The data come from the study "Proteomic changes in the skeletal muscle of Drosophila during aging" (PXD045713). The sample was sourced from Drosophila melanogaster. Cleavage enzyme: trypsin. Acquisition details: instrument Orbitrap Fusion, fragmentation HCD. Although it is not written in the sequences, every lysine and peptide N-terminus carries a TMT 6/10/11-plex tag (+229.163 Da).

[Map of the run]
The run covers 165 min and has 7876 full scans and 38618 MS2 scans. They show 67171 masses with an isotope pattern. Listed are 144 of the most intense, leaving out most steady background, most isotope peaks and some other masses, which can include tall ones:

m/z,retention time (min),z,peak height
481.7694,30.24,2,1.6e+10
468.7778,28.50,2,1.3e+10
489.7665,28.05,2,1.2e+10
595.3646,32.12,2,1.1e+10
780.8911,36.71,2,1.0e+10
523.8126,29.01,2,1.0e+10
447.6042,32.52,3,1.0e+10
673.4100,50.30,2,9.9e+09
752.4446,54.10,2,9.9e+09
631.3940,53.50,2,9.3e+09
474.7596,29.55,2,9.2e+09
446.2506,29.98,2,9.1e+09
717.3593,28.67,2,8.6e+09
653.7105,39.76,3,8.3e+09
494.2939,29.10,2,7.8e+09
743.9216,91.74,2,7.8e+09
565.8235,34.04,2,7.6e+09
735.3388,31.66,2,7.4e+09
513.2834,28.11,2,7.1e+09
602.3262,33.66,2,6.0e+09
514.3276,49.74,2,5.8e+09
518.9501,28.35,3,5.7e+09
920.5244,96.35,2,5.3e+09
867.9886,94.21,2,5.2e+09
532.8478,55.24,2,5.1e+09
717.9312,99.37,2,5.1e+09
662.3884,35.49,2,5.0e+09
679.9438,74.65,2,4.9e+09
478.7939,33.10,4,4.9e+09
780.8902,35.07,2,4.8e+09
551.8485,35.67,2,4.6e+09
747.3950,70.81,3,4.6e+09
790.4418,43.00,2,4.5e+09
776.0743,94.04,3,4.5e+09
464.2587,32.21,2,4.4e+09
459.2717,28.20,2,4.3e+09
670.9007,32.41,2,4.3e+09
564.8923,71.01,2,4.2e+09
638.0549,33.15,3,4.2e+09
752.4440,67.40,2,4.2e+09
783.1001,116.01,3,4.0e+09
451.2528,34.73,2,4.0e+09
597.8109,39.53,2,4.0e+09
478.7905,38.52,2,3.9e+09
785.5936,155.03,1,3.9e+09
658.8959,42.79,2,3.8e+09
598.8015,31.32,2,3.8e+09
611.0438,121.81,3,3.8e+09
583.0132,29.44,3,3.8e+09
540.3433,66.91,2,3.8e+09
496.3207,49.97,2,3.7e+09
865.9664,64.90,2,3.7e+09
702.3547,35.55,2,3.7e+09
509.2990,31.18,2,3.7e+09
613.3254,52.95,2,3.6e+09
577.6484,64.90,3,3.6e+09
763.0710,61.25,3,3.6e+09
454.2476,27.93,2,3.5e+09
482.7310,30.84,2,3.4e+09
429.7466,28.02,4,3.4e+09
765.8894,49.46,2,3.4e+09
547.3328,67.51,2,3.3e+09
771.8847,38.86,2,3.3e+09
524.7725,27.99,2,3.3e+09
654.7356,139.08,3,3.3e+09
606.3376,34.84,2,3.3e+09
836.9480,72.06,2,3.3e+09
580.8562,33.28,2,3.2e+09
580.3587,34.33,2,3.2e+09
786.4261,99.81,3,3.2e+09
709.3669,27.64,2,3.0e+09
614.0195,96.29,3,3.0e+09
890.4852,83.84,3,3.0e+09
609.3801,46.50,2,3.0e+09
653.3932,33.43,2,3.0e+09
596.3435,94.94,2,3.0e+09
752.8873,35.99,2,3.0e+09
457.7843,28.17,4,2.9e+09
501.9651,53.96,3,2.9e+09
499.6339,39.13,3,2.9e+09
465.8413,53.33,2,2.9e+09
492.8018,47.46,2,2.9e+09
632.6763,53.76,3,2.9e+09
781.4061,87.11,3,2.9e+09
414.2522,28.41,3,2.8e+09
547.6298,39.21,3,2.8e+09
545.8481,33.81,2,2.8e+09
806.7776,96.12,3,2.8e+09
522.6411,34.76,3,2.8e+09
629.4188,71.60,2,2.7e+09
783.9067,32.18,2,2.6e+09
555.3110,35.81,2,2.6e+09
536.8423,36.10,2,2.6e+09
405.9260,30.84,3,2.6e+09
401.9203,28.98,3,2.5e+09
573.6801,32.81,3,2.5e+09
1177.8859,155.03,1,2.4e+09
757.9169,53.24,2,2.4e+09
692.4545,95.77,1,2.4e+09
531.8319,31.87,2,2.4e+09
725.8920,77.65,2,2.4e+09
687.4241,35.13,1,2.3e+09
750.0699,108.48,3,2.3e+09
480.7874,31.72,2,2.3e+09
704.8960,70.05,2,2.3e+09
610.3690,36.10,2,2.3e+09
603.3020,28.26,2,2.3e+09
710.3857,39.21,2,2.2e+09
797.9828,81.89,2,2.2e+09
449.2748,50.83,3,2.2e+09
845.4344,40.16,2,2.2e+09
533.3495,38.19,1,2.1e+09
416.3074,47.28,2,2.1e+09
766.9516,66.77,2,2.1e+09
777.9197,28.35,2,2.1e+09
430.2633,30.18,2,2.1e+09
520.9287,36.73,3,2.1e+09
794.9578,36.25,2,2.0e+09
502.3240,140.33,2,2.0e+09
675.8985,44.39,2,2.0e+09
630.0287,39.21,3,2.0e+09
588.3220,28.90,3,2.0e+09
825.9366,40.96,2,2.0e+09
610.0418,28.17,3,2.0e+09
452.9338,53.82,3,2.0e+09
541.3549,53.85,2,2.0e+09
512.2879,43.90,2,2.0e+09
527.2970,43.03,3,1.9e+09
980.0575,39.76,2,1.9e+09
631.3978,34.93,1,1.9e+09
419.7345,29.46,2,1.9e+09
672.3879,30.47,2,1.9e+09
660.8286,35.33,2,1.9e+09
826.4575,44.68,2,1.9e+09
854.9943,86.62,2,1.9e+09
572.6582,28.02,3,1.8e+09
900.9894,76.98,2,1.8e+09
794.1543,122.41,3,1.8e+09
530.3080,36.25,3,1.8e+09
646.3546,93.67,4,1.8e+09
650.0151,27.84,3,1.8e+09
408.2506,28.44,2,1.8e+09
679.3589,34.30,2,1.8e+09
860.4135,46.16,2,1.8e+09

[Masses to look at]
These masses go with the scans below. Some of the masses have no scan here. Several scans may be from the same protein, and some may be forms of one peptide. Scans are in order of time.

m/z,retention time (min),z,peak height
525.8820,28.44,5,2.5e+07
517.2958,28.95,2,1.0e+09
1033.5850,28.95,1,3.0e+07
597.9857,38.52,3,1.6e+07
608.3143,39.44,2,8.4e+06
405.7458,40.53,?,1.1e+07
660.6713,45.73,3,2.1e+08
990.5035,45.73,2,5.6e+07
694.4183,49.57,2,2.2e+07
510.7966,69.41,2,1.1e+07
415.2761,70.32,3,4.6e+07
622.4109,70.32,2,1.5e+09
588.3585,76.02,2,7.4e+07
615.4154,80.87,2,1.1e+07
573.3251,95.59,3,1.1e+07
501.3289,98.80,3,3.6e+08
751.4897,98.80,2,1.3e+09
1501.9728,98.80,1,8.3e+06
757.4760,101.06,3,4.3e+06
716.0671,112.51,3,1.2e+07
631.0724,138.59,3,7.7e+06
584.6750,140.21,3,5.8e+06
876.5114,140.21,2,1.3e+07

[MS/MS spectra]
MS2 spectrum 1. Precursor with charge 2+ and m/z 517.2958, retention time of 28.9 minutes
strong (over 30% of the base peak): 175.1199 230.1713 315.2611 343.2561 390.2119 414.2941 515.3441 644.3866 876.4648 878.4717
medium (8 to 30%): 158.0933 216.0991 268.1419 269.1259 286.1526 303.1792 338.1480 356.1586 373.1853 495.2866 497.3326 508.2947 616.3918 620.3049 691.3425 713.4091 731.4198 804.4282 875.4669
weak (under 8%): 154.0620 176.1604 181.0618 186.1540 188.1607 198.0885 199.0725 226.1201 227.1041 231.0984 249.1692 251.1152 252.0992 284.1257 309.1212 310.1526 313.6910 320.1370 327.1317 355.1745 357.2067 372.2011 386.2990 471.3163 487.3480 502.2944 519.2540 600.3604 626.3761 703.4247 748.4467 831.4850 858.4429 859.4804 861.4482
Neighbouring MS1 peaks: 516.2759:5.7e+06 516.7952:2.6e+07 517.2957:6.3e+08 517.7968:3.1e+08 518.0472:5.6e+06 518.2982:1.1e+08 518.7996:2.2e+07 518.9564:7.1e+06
Shortlist:
- LATESQR 99%
Protein: Amphiphysin (Amph, Q7KLE5)
Peak annotations: 175.1199 = y1 | 303.1792 = y2 | 390.2119 = y3 | 519.2540 = y4 | 620.3049 = y5 | 691.3425 = y6 | 343.2561 = b1 | 414.2941 = b2 | 515.3441 = b3 | 644.3866 = b4 | 731.4198 = b5 | 859.4804 = b6 | 158.0933 = y1-NH3 | 286.1526 = y2-NH3 | 372.2011 = y3-H2O | 373.1853 = y3-NH3 | 497.3326 = b3-H2O | 626.3761 = b4-H2O | 713.4091 = b5-H2O | 315.2611 = a1 | 386.2990 = a2 | 487.3480 = a3 | 616.3918 = a4 | 703.4247 = a5 | 831.4850 = a6 | 508.2947 = p-H2O++ | 198.0885 = int(SQ-H2O) | 216.0991 = int(SQ) | 231.0984 = int(TE) | 230.1713 = whole tag

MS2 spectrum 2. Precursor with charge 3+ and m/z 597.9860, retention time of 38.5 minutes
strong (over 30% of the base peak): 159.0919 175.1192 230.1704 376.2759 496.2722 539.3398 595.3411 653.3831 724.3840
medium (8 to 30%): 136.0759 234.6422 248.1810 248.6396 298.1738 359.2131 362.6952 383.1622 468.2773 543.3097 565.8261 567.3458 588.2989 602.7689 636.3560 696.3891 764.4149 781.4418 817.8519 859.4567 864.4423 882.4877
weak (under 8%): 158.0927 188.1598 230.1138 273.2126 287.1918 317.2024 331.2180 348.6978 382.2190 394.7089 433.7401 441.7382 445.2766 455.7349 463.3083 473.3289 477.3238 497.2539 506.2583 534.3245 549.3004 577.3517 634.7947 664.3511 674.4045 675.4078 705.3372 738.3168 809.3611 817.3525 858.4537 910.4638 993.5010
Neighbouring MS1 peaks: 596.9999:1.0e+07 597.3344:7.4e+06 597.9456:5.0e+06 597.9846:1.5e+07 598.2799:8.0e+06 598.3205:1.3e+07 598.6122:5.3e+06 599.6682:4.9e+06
Shortlist:
- EHVEWTQNYK 99%
Protein: GM14138p (PP2C, Q9VR62)
Peak annotations: 376.2759 = y1 | 539.3398 = y2 | 653.3831 = y3 | 781.4418 = y4 | 882.4877 = y5 | 359.2131 = b1 | 496.2722 = b2 | 248.6396 = b2++ | 595.3411 = b3 | 298.1738 = b3++ | 724.3840 = b4 | 362.6952 = b4++ | 910.4638 = b5 | 455.7349 = b5++ | 506.2583 = b6++ | 636.3560 = y3-NH3 | 764.4149 = y4-NH3 | 993.5010 = b6-H2O | 497.2539 = b6-H2O++ | 331.2180 = a1 | 468.2773 = a2 | 567.3458 = a3 | 696.3891 = a4 | 230.1138 = int(TQ) | 136.0759 = Imm-Y | 159.0919 = Imm-W | 230.1704 = whole tag
Probable co-eluting peptide: NAQLSDVASPNSK (3+), giving 463.3083 = y2 | 543.3097 = b3 | 577.3517 = y3 | 674.4045 = y4 | 858.4537 = b6

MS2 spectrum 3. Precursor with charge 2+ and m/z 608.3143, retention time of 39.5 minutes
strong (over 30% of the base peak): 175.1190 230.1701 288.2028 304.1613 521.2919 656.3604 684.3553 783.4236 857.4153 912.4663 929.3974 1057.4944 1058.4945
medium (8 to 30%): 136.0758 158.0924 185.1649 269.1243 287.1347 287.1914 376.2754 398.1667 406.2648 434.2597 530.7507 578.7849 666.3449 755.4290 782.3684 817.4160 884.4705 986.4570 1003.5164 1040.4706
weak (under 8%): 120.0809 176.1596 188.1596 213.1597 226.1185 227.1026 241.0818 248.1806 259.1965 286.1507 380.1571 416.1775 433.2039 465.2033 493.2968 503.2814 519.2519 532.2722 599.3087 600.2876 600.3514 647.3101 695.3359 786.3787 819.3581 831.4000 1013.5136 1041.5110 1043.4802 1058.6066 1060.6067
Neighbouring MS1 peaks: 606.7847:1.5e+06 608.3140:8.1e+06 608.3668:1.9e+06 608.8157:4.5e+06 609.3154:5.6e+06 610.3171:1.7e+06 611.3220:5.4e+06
Shortlist:
- GFSYVEER 99%
Protein: IP21291p (CG14353-RA, B3DNI4)
Peak annotations: 175.1190 = y1 | 304.1613 = y2 | 433.2039 = y3 | 532.2722 = y4 | 695.3359 = y5 | 782.3684 = y6 | 287.1914 = b1 | 434.2597 = b2 | 521.2919 = b3 | 684.3553 = b4 | 783.4236 = b5 | 912.4663 = b6 | 1041.5110 = b7 | 158.0924 = y1-NH3 | 286.1507 = y2-H2O | 287.1347 = y2-NH3 | 416.1775 = y3-NH3 | 503.2814 = b3-H2O | 666.3449 = b4-H2O | 259.1965 = a1 | 406.2648 = a2 | 493.2968 = a3 | 656.3604 = a4 | 755.4290 = a5 | 884.4705 = a6 | 1013.5136 = a7 | 599.3087 = p-H2O++ | 120.0809 = Imm-F | 136.0758 = Imm-Y | 230.1701 = whole tag

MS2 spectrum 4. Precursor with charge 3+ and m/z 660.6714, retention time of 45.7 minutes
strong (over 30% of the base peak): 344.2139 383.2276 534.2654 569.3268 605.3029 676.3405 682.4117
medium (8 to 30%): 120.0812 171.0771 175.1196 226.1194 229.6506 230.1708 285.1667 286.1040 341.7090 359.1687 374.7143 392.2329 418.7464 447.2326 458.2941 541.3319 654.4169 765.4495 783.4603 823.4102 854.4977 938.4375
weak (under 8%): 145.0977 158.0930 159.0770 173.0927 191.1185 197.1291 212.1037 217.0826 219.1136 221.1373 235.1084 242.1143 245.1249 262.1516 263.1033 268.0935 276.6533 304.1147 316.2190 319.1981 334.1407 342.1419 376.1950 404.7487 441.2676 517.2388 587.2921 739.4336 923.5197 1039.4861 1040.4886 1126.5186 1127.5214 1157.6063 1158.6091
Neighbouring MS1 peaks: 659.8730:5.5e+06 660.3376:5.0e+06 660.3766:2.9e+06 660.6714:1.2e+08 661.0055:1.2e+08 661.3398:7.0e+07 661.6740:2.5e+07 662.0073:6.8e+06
Shortlist:
- NPQITASTDFAASANSR 99%
Protein: L-lactate dehydrogenase (Ldh, Q95028)
Peak annotations: 175.1196 = y1 | 262.1516 = y2 | 376.1950 = y3 | 447.2326 = y4 | 534.2654 = y5 | 605.3029 = y6 | 676.3405 = y7 | 823.4102 = y8 | 938.4375 = y9 | 1039.4861 = y10 | 1126.5186 = y11 | 344.2139 = b1 | 441.2676 = b2 | 569.3268 = b3 | 682.4117 = b4 | 783.4603 = b5 | 854.4977 = b6 | 1157.6063 = b9 | 158.0930 = y1-NH3 | 245.1249 = y2-NH3 | 359.1687 = y3-NH3 | 517.2388 = y5-NH3 | 587.2921 = y6-H2O | 765.4495 = b5-H2O | 923.5197 = b7-H2O | 316.2190 = a1 | 541.3319 = a3 | 654.4169 = a4 | 145.0977 = int(TA-CO) | 159.0770 = int(AS) | 173.0927 = int(TA) | 191.1185 = int(FA-CO) | 217.0826 = int(TD) | 219.1136 = int(FA) | 226.1194 = int(PQ) | 235.1084 = int(DF-CO) | 263.1033 = int(DF) | 286.1040 = int(STD-H2O) | 304.1147 = int(STD) | 334.1407 = int(DFA) | 120.0812 = Imm-F | 230.1708 = whole tag | 1040.4886 = y10 iso1 | 1127.5214 = y11 iso1 | 1158.6091 = b9 iso1

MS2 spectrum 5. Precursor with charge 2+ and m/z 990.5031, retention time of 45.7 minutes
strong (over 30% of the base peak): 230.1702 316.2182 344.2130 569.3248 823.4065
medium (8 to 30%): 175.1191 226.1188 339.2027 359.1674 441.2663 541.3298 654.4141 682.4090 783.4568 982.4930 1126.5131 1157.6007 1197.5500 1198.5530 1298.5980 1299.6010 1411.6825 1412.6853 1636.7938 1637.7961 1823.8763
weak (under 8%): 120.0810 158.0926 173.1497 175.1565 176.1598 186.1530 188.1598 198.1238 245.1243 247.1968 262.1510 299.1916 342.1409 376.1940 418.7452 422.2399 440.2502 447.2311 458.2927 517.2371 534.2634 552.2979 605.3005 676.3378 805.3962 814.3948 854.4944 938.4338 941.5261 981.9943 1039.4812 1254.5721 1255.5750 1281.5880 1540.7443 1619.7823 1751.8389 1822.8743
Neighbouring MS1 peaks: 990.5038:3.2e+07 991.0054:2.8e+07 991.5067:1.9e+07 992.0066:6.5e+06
The same neutral mass as scan 4, in a different charge state and at about the same time. Recurring here: scan 4's y4, y5, y6, y7, y8, y9, y10 and y11.
Shortlist:
- NPQITASTDFAASANSR 99%
Protein: L-lactate dehydrogenase (Ldh, Q95028)
Peak annotations: 175.1191 = y1 | 262.1510 = y2 | 376.1940 = y3 | 447.2311 = y4 | 534.2634 = y5 | 605.3005 = y6 | 676.3378 = y7 | 823.4065 = y8 | 938.4338 = y9 | 1039.4812 = y10 | 1126.5131 = y11 | 1197.5500 = y12 | 1298.5980 = y13 | 1411.6825 = y14 | 1636.7938 = y16 | 344.2130 = b1 | 441.2663 = b2 | 569.3248 = b3 | 682.4090 = b4 | 783.4568 = b5 | 854.4944 = b6 | 941.5261 = b7 | 1157.6007 = b9 | 158.0926 = y1-NH3 | 245.1243 = y2-NH3 | 359.1674 = y3-NH3 | 517.2371 = y5-NH3 | 805.3962 = y8-H2O | 552.2979 = b3-NH3 | 316.2182 = a1 | 541.3298 = a3 | 654.4141 = a4 | 981.9943 = p-NH3++ | 198.1238 = int(PQ-CO) | 226.1188 = int(PQ) | 339.2027 = int(PQI) | 440.2502 = int(PQIT) | 120.0810 = Imm-F | 230.1702 = whole tag | 982.4930 = p-NH3++ iso1 | 1198.5530 = y12 iso1 | 1299.6010 = y13 iso1 | 1412.6853 = y14 iso1 | 1637.7961 = y16 iso1

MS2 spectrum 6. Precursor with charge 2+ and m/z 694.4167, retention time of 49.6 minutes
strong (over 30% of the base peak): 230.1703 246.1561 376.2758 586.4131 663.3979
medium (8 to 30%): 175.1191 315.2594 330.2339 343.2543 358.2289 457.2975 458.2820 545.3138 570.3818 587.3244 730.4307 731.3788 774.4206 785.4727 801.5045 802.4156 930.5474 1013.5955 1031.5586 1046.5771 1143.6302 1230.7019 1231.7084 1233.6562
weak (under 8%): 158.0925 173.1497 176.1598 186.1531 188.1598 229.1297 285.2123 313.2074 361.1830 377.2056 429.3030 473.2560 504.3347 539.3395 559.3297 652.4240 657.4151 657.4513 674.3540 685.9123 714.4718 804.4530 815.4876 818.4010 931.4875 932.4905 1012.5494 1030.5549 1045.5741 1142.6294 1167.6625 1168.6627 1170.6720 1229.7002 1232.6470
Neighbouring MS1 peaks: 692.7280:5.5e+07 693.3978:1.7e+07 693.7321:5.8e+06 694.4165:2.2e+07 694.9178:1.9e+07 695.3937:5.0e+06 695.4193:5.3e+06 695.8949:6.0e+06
Shortlist:
- LDESGAPLK 99%
Protein: glutamyl aminopeptidase (CG32473-RC, C7LAE2)
Peak annotations: 376.2758 = y1 | 586.4131 = y3 | 657.4513 = y4 | 714.4718 = y5 | 801.5045 = y6 | 930.5474 = y7 | 1045.5741 = y8 | 343.2543 = b1 | 458.2820 = b2 | 587.3244 = b3 | 674.3540 = b4 | 731.3788 = b5 | 802.4156 = b6 | 1012.5494 = b8 | 315.2594 = a1 | 559.3297 = a3 | 774.4206 = a6 | 230.1703 = whole tag | 1046.5771 = y8 iso1

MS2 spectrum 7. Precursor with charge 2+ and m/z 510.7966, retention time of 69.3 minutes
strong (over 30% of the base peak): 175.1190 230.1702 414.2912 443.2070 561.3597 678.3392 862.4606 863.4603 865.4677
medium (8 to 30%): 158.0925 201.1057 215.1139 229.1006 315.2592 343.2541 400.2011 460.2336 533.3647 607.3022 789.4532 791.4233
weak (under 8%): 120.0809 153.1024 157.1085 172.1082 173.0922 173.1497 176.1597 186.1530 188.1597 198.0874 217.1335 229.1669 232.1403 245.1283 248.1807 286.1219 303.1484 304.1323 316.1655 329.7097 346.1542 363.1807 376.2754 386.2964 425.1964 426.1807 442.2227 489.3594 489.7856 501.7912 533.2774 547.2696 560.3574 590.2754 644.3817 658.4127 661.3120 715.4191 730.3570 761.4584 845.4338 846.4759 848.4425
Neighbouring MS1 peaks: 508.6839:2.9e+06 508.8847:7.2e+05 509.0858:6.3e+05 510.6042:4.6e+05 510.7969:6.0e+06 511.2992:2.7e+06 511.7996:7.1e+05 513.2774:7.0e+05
Shortlist:
- LAFPMGR 99%
Protein: phosphoinositide 5-phosphatase (Synj, Q5U0V7)
Peak annotations: 175.1190 = y1 | 232.1403 = y2 | 363.1807 = y3 | 460.2336 = y4 | 607.3022 = y5 | 678.3392 = y6 | 343.2541 = b1 | 414.2912 = b2 | 561.3597 = b3 | 658.4127 = b4 | 789.4532 = b5 | 846.4759 = b6 | 157.1085 = y1-H2O | 158.0925 = y1-NH3 | 215.1139 = y2-NH3 | 346.1542 = y3-NH3 | 442.2227 = y4-H2O | 443.2070 = y4-NH3 | 590.2754 = y5-NH3 | 661.3120 = y6-NH3 | 315.2592 = a1 | 386.2964 = a2 | 533.3647 = a3 | 761.4584 = a5 | 501.7912 = p-H2O++ | 201.1057 = int(PM-CO) | 217.1335 = int(FP-CO) | 229.1006 = int(PM) | 245.1283 = int(FP) | 286.1219 = int(PMG) | 316.1655 = int(AFP) | 120.0809 = Imm-F | 230.1702 = whole tag

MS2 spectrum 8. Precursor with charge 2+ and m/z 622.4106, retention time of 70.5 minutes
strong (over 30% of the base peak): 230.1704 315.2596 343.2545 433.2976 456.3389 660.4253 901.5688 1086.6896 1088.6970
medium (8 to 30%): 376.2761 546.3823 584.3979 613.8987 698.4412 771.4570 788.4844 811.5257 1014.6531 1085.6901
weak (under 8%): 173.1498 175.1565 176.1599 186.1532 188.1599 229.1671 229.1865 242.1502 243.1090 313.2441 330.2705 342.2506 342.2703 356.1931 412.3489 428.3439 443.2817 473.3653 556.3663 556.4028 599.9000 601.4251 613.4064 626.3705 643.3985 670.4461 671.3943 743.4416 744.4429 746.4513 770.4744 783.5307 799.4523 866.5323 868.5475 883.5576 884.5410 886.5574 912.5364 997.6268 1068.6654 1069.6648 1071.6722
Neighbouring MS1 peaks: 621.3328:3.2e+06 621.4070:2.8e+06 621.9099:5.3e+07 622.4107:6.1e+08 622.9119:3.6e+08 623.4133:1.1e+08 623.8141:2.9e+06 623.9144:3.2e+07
Shortlist:
- ILQNLGK 99%
Protein: Amphiphysin (Amph, Q7KLE5)
Peak annotations: 376.2761 = y1 | 433.2976 = y2 | 546.3823 = y3 | 660.4253 = y4 | 788.4844 = y5 | 901.5688 = y6 | 343.2545 = b1 | 456.3389 = b2 | 584.3979 = b3 | 698.4412 = b4 | 811.5257 = b5 | 868.5475 = b6 | 643.3985 = y4-NH3 | 771.4570 = y5-NH3 | 884.5410 = y6-NH3 | 315.2596 = a1 | 428.3439 = a2 | 556.4028 = a3 | 670.4461 = a4 | 783.5307 = a5 | 613.4064 = p-H2O++ | 613.8987 = p-NH3++ | 242.1502 = int(LQ) | 243.1090 = int(QN) | 356.1931 = int(LQN) | 230.1704 = whole tag

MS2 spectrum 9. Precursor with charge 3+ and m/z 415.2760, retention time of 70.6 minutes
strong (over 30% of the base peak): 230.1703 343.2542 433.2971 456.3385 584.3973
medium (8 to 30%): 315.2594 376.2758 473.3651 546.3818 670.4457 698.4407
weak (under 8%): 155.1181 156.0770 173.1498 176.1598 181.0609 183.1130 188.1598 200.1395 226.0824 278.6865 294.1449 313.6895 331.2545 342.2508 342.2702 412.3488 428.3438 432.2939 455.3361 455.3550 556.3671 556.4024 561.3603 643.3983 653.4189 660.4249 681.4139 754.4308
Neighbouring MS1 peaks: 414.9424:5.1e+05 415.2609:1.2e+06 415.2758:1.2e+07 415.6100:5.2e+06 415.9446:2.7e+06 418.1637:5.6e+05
The same neutral mass as scan 8, at another charge and at about the same time. Recurring here: that scan's b1, b2, b3, b4, y1, y2, y3 and y4.
Shortlist:
- ILQNLGK 99%
Protein: Amphiphysin (Amph, Q7KLE5)
Peak annotations: 376.2758 = y1 | 433.2971 = y2 | 546.3818 = y3 | 660.4249 = y4 | 343.2542 = b1 | 456.3385 = b2 | 584.3973 = b3 | 698.4407 = b4 | 643.3983 = y4-NH3 | 681.4139 = b4-NH3 | 315.2594 = a1 | 428.3438 = a2 | 556.4024 = a3 | 670.4457 = a4 | 230.1703 = whole tag

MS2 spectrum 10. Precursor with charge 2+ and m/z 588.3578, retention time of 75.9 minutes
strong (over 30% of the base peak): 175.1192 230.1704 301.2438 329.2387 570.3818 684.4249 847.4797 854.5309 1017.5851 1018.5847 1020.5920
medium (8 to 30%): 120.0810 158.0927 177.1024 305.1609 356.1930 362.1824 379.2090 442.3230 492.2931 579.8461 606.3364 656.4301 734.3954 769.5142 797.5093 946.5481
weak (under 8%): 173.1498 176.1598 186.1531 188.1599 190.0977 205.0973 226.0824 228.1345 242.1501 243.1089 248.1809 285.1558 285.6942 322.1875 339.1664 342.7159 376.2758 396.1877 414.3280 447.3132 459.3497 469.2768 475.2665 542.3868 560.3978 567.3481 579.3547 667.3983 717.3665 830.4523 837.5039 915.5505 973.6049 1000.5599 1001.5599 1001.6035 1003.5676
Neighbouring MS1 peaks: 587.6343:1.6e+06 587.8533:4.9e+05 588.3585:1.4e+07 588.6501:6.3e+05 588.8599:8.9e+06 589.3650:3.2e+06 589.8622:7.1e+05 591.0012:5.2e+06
Shortlist:
- VLQNLGFR 99%
Protein: glutamyl aminopeptidase (CG32473-RC, C7LAE2)
Peak annotations: 175.1192 = y1 | 322.1875 = y2 | 379.2090 = y3 | 492.2931 = y4 | 606.3364 = y5 | 734.3954 = y6 | 847.4797 = y7 | 329.2387 = b1 | 442.3230 = b2 | 570.3818 = b3 | 684.4249 = b4 | 797.5093 = b5 | 854.5309 = b6 | 1001.6035 = b7 | 158.0927 = y1-NH3 | 305.1609 = y2-NH3 | 362.1824 = y3-NH3 | 475.2665 = y4-NH3 | 717.3665 = y6-NH3 | 830.4523 = y7-NH3 | 667.3983 = b4-NH3 | 837.5039 = b6-NH3 | 301.2438 = a1 | 414.3280 = a2 | 542.3868 = a3 | 656.4301 = a4 | 769.5142 = a5 | 973.6049 = a7 | 579.3547 = p-H2O++ | 579.8461 = p-NH3++ | 177.1024 = int(GF-CO) | 205.0973 = int(GF) | 228.1345 = int(NL) | 242.1501 = int(LQ) | 243.1089 = int(QN) | 285.1558 = int(NLG) | 356.1930 = int(LQN) | 469.2768 = int(LQNL) | 120.0810 = Imm-F | 230.1704 = whole tag

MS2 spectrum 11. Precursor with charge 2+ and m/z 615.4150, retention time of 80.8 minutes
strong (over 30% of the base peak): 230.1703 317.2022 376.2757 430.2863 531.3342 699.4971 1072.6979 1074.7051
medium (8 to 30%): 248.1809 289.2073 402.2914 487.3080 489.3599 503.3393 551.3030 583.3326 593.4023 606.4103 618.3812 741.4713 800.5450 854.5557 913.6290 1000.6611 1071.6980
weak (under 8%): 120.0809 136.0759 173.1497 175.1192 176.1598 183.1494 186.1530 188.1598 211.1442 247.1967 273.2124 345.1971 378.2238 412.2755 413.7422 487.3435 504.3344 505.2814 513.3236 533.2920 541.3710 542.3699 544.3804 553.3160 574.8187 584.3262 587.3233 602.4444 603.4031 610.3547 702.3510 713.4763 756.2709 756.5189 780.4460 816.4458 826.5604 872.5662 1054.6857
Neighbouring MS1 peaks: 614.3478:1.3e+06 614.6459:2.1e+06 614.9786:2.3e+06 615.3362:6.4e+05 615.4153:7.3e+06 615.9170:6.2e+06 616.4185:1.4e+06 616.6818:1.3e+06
Shortlist:
- SLTPLLK 99%
Protein: Probable ATP-dependent RNA helicase pitchoune (pit, Q9VD51)
Peak annotations: 376.2757 = y1 | 489.3599 = y2 | 602.4444 = y3 | 699.4971 = y4 | 800.5450 = y5 | 913.6290 = y6 | 317.2022 = b1 | 430.2863 = b2 | 531.3342 = b3 | 741.4713 = b5 | 854.5557 = b6 | 412.2755 = b2-H2O | 513.3236 = b3-H2O | 289.2073 = a1 | 402.2914 = a2 | 503.3393 = a3 | 713.4763 = a5 | 826.5604 = a6 | 606.4103 = p-H2O++ | 183.1494 = int(PL-CO) | 211.1442 = int(PL) | 230.1703 = whole tag

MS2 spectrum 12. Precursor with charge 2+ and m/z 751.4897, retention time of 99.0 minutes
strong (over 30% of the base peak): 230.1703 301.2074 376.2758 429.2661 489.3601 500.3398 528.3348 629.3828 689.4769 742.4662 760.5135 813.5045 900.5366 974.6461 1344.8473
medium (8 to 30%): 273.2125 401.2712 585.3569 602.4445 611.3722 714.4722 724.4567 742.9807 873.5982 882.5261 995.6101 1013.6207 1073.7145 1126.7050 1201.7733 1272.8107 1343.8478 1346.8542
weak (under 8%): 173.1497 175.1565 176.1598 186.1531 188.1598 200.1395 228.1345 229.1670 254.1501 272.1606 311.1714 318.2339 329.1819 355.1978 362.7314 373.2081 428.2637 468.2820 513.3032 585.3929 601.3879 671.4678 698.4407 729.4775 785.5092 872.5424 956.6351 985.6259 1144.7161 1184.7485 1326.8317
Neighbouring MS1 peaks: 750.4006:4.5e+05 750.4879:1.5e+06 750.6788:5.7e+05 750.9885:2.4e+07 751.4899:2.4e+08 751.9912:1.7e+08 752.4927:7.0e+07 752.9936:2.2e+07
Shortlist:
- AQVTLASILK 99%
Protein: Phosphoglycerate mutase (Pgam1, Q9VAN7)
Peak annotations: 376.2758 = y1 | 489.3601 = y2 | 602.4445 = y3 | 689.4769 = y4 | 760.5135 = y5 | 873.5982 = y6 | 974.6461 = y7 | 1073.7145 = y8 | 1201.7733 = y9 | 601.3879 = y9++ | 301.2074 = b1 | 429.2661 = b2 | 528.3348 = b3 | 629.3828 = b4 | 742.4662 = b5 | 813.5045 = b6 | 900.5366 = b7 | 1013.6207 = b8 | 1126.7050 = b9 | 671.4678 = y4-H2O | 956.6351 = y7-H2O | 1184.7485 = y9-NH3 | 611.3722 = b4-H2O | 724.4567 = b5-H2O | 882.5261 = b7-H2O | 995.6101 = b8-H2O | 273.2125 = a1 | 401.2712 = a2 | 500.3398 = a3 | 714.4722 = a5 | 785.5092 = a6 | 872.5424 = a7 | 985.6259 = a8 | 742.9807 = p-NH3++ | 200.1395 = int(QV-CO) | 228.1345 = int(QV) | 254.1501 = int(LAS-H2O) | 272.1606 = int(LAS) | 311.1714 = int(QVT-H2O) | 329.1819 = int(QVT) | 373.2081 = int(TLAS) | 230.1703 = whole tag

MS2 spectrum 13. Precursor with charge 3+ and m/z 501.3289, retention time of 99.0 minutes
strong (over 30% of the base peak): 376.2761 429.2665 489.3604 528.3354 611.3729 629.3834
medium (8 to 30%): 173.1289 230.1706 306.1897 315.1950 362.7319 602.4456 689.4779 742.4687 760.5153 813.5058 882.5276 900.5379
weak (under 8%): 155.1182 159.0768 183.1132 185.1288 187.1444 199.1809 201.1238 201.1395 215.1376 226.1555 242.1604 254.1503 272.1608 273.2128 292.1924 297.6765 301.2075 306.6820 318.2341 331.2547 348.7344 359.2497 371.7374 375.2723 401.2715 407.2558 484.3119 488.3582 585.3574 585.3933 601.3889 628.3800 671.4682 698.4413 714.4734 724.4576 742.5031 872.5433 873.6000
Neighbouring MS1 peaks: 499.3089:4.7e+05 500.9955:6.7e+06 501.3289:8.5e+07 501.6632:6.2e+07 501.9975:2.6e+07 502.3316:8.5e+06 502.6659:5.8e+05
The same neutral mass as scan 12, in a different charge state and at about the same time. Shared peaks include that scan's b7, y1, y2, y3, y4, y5, y6 and y9++.
Shortlist:
- AQVTLASILK 99%
Protein: Phosphoglycerate mutase (Pgam1, Q9VAN7)
Peak annotations: 376.2761 = y1 | 489.3604 = y2 | 602.4456 = y3 | 689.4779 = y4 | 760.5153 = y5 | 873.6000 = y6 | 601.3889 = y9++ | 301.2075 = b1 | 429.2665 = b2 | 528.3354 = b3 | 629.3834 = b4 | 742.4687 = b5 | 813.5058 = b6 | 900.5379 = b7 | 359.2497 = y1-NH3 | 671.4682 = y4-H2O | 742.5031 = y5-H2O | 611.3729 = b4-H2O | 724.4576 = b5-H2O | 882.5276 = b7-H2O | 273.2128 = a1 | 401.2715 = a2 | 714.4734 = a5 | 872.5433 = a7 | 159.0768 = int(AS) | 173.1289 = int(VT-CO) | 183.1132 = int(VT-H2O) | 185.1288 = int(LA) | 187.1444 = int(TL-CO) | 201.1238 = int(VT) | 215.1376 = int(TL) | 254.1503 = int(LAS-H2O) | 272.1608 = int(LAS) | 230.1706 = whole tag

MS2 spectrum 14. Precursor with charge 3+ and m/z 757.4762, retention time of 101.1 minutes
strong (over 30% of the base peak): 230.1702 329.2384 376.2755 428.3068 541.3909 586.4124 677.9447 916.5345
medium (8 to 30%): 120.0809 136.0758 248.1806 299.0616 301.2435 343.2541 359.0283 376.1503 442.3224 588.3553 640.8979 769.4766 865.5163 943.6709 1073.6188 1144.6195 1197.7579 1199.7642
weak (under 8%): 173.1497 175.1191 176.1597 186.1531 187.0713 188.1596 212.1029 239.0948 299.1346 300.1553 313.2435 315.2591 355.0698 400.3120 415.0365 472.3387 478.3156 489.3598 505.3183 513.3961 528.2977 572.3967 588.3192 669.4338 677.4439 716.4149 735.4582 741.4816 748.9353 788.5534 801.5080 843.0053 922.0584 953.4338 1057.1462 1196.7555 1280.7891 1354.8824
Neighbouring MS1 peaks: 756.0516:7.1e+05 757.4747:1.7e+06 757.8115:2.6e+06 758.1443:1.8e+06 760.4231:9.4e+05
Shortlist:
- VVLPYDPNSLKPLK 99%
Protein: Nuclear pore membrane glycoprotein 210 (Gp210, A1Z6H7)
Peak annotations: 376.2755 = y1 | 489.3598 = y2 | 586.4124 = y3 | 943.6709 = y4 | 472.3387 = y4++ | 572.3967 = y6++ | 1354.8824 = y8 | 677.9447 = y8++ | 735.4582 = y9++ | 865.5163 = y11++ | 922.0584 = y12++ | 329.2384 = b1 | 428.3068 = b2 | 541.3909 = b3 | 801.5080 = b5 | 916.5345 = b6 | 843.0053 = b11++ | 669.4338 = y8-NH3++ | 301.2435 = a1 | 400.3120 = a2 | 513.3961 = a3 | 212.1029 = int(PN) | 299.1346 = int(PNS) | 376.1503 = int(PYD) | 769.4766 = int(PNSLK) | 136.0758 = Imm-Y | 230.1702 = whole tag

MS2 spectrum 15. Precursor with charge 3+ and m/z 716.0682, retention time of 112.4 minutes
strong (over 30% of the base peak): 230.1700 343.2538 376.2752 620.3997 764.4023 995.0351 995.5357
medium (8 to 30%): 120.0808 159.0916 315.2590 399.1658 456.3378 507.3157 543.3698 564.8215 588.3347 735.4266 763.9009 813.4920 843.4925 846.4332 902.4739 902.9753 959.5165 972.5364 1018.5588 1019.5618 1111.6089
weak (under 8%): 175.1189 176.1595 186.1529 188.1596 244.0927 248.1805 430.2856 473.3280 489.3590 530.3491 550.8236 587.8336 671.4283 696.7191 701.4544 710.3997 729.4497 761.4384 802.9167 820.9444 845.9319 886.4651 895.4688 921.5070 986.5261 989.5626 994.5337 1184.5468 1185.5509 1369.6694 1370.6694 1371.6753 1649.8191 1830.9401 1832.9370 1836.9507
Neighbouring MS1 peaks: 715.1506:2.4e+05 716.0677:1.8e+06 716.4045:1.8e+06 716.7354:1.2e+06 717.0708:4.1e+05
Shortlist:
- ILSWNERPWDIMK 99%
Protein: Diacylglycerol kinase (Dmel\CG31140, A0A0B4KHZ4)
Peak annotations: 376.2752 = y1 | 507.3157 = y2 | 620.3997 = y3 | 735.4266 = y4 | 921.5070 = y5 | 1018.5588 = y6 | 587.8336 = y7++ | 845.9319 = y11++ | 902.4739 = y12++ | 343.2538 = b1 | 456.3378 = b2 | 543.3698 = b3 | 729.4497 = b4 | 843.4925 = b5 | 972.5364 = b6 | 564.8215 = b7++ | 763.9009 = b10++ | 1111.6089 = b7-NH3 | 315.2590 = a1 | 701.4544 = a4 | 244.0927 = int(NE) | 399.1658 = int(PWD) | 159.0916 = Imm-W | 230.1700 = whole tag | 588.3347 = y7++ iso1 | 764.4023 = b10++ iso1 | 1019.5618 = y6 iso1

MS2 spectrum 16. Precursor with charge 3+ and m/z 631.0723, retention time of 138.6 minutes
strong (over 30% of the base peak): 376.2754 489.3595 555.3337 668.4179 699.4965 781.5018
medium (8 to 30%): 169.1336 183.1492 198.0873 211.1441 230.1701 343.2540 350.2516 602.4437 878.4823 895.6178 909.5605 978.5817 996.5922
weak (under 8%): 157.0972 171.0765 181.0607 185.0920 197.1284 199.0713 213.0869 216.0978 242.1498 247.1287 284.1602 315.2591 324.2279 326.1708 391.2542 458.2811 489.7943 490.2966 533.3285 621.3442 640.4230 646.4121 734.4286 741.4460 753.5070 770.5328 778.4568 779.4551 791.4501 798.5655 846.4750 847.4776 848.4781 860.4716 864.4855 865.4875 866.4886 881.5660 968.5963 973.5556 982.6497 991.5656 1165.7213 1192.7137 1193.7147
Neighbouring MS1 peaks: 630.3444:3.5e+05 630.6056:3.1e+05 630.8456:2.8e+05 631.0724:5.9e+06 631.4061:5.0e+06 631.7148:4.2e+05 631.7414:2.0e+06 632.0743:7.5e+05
Shortlist:
- LPDLIQSPVPLLK 99%
Protein: Poly(ADP-ribose) glycohydrolase (Parg, O46043)
Peak annotations: 376.2754 = y1 | 489.3595 = y2 | 602.4437 = y3 | 699.4965 = y4 | 350.2516 = y4++ | 798.5655 = y5 | 895.6178 = y6 | 982.6497 = y7 | 343.2540 = b1 | 555.3337 = b3 | 668.4179 = b4 | 781.5018 = b5 | 909.5605 = b6 | 996.5922 = b7 | 1192.7137 = b9 | 978.5817 = b7-H2O | 315.2591 = a1 | 640.4230 = a4 | 753.5070 = a5 | 881.5660 = a6 | 968.5963 = a7 | 157.0972 = int(SP-CO) | 169.1336 = int(PV-CO) | 183.1492 = int(PL-CO) | 185.0920 = int(SP) | 197.1284 = int(PV) | 198.0873 = int(QS-H2O) | 211.1441 = int(PL) | 213.0869 = int(PD) | 216.0978 = int(QS) | 242.1498 = int(IQ) | 284.1602 = int(SPV) | 324.2279 = int(PLL) | 326.1708 = int(PDL) | 230.1701 = whole tag | 1193.7147 = b9 iso1

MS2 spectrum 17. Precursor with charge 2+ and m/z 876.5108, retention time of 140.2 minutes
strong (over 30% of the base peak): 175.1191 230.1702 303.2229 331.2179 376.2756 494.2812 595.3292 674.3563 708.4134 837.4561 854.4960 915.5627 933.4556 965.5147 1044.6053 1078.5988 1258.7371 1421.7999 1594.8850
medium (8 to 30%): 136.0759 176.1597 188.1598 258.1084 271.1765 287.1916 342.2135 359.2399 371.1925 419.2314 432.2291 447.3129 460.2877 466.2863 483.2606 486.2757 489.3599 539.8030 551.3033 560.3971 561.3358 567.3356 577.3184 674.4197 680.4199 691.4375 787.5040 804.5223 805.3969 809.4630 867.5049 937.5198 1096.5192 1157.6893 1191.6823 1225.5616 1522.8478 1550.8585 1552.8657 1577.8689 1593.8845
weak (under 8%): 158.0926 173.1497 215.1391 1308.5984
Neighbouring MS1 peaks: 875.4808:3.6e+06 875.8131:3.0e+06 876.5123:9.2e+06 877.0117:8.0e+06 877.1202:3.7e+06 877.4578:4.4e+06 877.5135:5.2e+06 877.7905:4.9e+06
Shortlist:
- TYTLEQLLTTALR 99%
Protein: Diacylglycerol kinase (Dmel\CG31140, A0A0B4KHZ4)
Peak annotations: 175.1191 = y1 | 359.2399 = y3 | 460.2877 = y4 | 561.3358 = y5 | 674.4197 = y6 | 787.5040 = y7 | 915.5627 = y8 | 1044.6053 = y9 | 1157.6893 = y10 | 1258.7371 = y11 | 1421.7999 = y12 | 331.2179 = b1 | 494.2812 = b2 | 595.3292 = b3 | 708.4134 = b4 | 837.4561 = b5 | 965.5147 = b6 | 1078.5988 = b7 | 1191.6823 = b8 | 158.0926 = y1-NH3 | 271.1765 = y2-NH3 | 342.2135 = y3-NH3 | 577.3184 = b3-H2O | 303.2229 = a1 | 466.2863 = a2 | 567.3356 = a3 | 680.4199 = a4 | 809.4630 = a5 | 937.5198 = a6 | 867.5049 = p-H2O++ | 215.1391 = int(TL) | 258.1084 = int(EQ) | 371.1925 = int(LEQ) | 136.0759 = Imm-Y | 230.1702 = whole tag

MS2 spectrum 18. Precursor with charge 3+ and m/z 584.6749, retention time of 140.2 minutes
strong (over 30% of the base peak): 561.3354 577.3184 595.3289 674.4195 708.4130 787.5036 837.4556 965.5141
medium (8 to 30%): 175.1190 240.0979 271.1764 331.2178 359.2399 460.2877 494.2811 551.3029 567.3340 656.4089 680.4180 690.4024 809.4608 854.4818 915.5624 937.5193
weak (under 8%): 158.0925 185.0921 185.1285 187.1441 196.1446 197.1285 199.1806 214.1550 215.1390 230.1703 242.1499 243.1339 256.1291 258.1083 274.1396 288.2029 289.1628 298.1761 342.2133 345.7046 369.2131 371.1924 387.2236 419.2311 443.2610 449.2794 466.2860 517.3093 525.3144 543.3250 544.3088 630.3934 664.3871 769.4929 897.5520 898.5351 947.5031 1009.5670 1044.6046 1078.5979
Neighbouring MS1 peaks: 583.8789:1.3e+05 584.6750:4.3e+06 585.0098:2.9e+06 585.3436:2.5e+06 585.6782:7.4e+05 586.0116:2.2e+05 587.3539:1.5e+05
The same neutral mass as scan 17, at another charge and at about the same time. Shared peaks include scan 17's y1, y3, y4, y5, y6, y7, y8 and y9.
Shortlist:
- TYTLEQLLTTALR 99%
Protein: Diacylglycerol kinase (Dmel\CG31140, A0A0B4KHZ4)
Peak annotations: 175.1190 = y1 | 288.2029 = y2 | 359.2399 = y3 | 460.2877 = y4 | 561.3354 = y5 | 674.4195 = y6 | 787.5036 = y7 | 915.5624 = y8 | 1044.6046 = y9 | 331.2178 = b1 | 494.2811 = b2 | 595.3289 = b3 | 708.4130 = b4 | 837.4556 = b5 | 965.5141 = b6 | 1078.5979 = b7 | 158.0925 = y1-NH3 | 271.1764 = y2-NH3 | 342.2133 = y3-NH3 | 443.2610 = y4-NH3 | 543.3250 = y5-H2O | 544.3088 = y5-NH3 | 656.4089 = y6-H2O | 769.4929 = y7-H2O | 897.5520 = y8-H2O | 898.5351 = y8-NH3 | 449.2794 = y8-H2O++ | 577.3184 = b3-H2O | 690.4024 = b4-H2O | 947.5031 = b6-H2O | 466.2860 = a2 | 567.3340 = a3 | 680.4180 = a4 | 809.4608 = a5 | 937.5193 = a6 | 185.1285 = int(AL) | 187.1441 = int(TL-CO) | 197.1285 = int(TL-H2O) | 214.1550 = int(QL-CO) | 215.1390 = int(TL) | 240.0979 = int(EQ-H2O) | 242.1499 = int(QL) | 243.1339 = int(LE) | 256.1291 = int(TTA-H2O) | 258.1083 = int(EQ) | 274.1396 = int(TTA) | 371.1924 = int(LEQ) | 387.2236 = int(LTTA) | 230.1703 = whole tag

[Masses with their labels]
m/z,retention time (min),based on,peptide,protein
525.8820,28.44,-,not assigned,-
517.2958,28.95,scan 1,LATESQR,Amph
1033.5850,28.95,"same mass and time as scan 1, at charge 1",LATESQR,Amph
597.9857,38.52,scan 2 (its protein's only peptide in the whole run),EHVEWTQNYK,PP2C (rests on one peptide)
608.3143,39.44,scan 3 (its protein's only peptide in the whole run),GFSYVEER,IP21291p (B3DNI4) (rests on one peptide)
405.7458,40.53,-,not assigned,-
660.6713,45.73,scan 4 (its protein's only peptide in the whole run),NPQITASTDFAASANSR,Ldh (rests on one peptide)
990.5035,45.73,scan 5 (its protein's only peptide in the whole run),NPQITASTDFAASANSR,Ldh (rests on one peptide)
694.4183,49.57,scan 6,LDESGAPLK,glutamyl aminopeptidase (C7LAE2)
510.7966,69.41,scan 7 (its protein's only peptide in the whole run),LAFPMGR,Synj (rests on one peptide)
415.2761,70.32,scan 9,ILQNLGK,Amph
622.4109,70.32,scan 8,ILQNLGK,Amph
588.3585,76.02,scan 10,VLQNLGFR,glutamyl aminopeptidase (C7LAE2)
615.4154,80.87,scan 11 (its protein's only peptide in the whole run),SLTPLLK,pit (rests on one peptide)
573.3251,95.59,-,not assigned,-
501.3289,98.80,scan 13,AQVTLASILK,Pgam1
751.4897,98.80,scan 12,AQVTLASILK,Pgam1
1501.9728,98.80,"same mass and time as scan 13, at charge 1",AQVTLASILK,Pgam1
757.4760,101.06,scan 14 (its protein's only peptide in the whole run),VVLPYDPNSLKPLK,Gp210 (rests on one peptide)
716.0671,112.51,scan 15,ILSWNERPWDIMK,Diacylglycerol kinase (A0A0B4KHZ4)
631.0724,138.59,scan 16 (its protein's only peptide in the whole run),LPDLIQSPVPLLK,Parg (rests on one peptide)
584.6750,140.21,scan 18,TYTLEQLLTTALR,Diacylglycerol kinase (A0A0B4KHZ4)
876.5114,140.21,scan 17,TYTLEQLLTTALR,Diacylglycerol kinase (A0A0B4KHZ4)

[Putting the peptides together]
- Scans 1, 8 and 9: 2 peptides of Amphiphysin (Amph, Q7KLE5). These scans cover residues 24-30 and 236-242 of its 602 residues.
- Scans 6 and 10: 2 peptides of glutamyl aminopeptidase (CG32473-RC, C7LAE2). These scans cover residues 136-143 and 200-208 of its 1025 residues.
- Scans 15, 17 and 18: 2 peptides of Diacylglycerol kinase (Dmel\CG31140, A0A0B4KHZ4). These scans cover residues 857-869 and 990-1002 of its 1571 residues.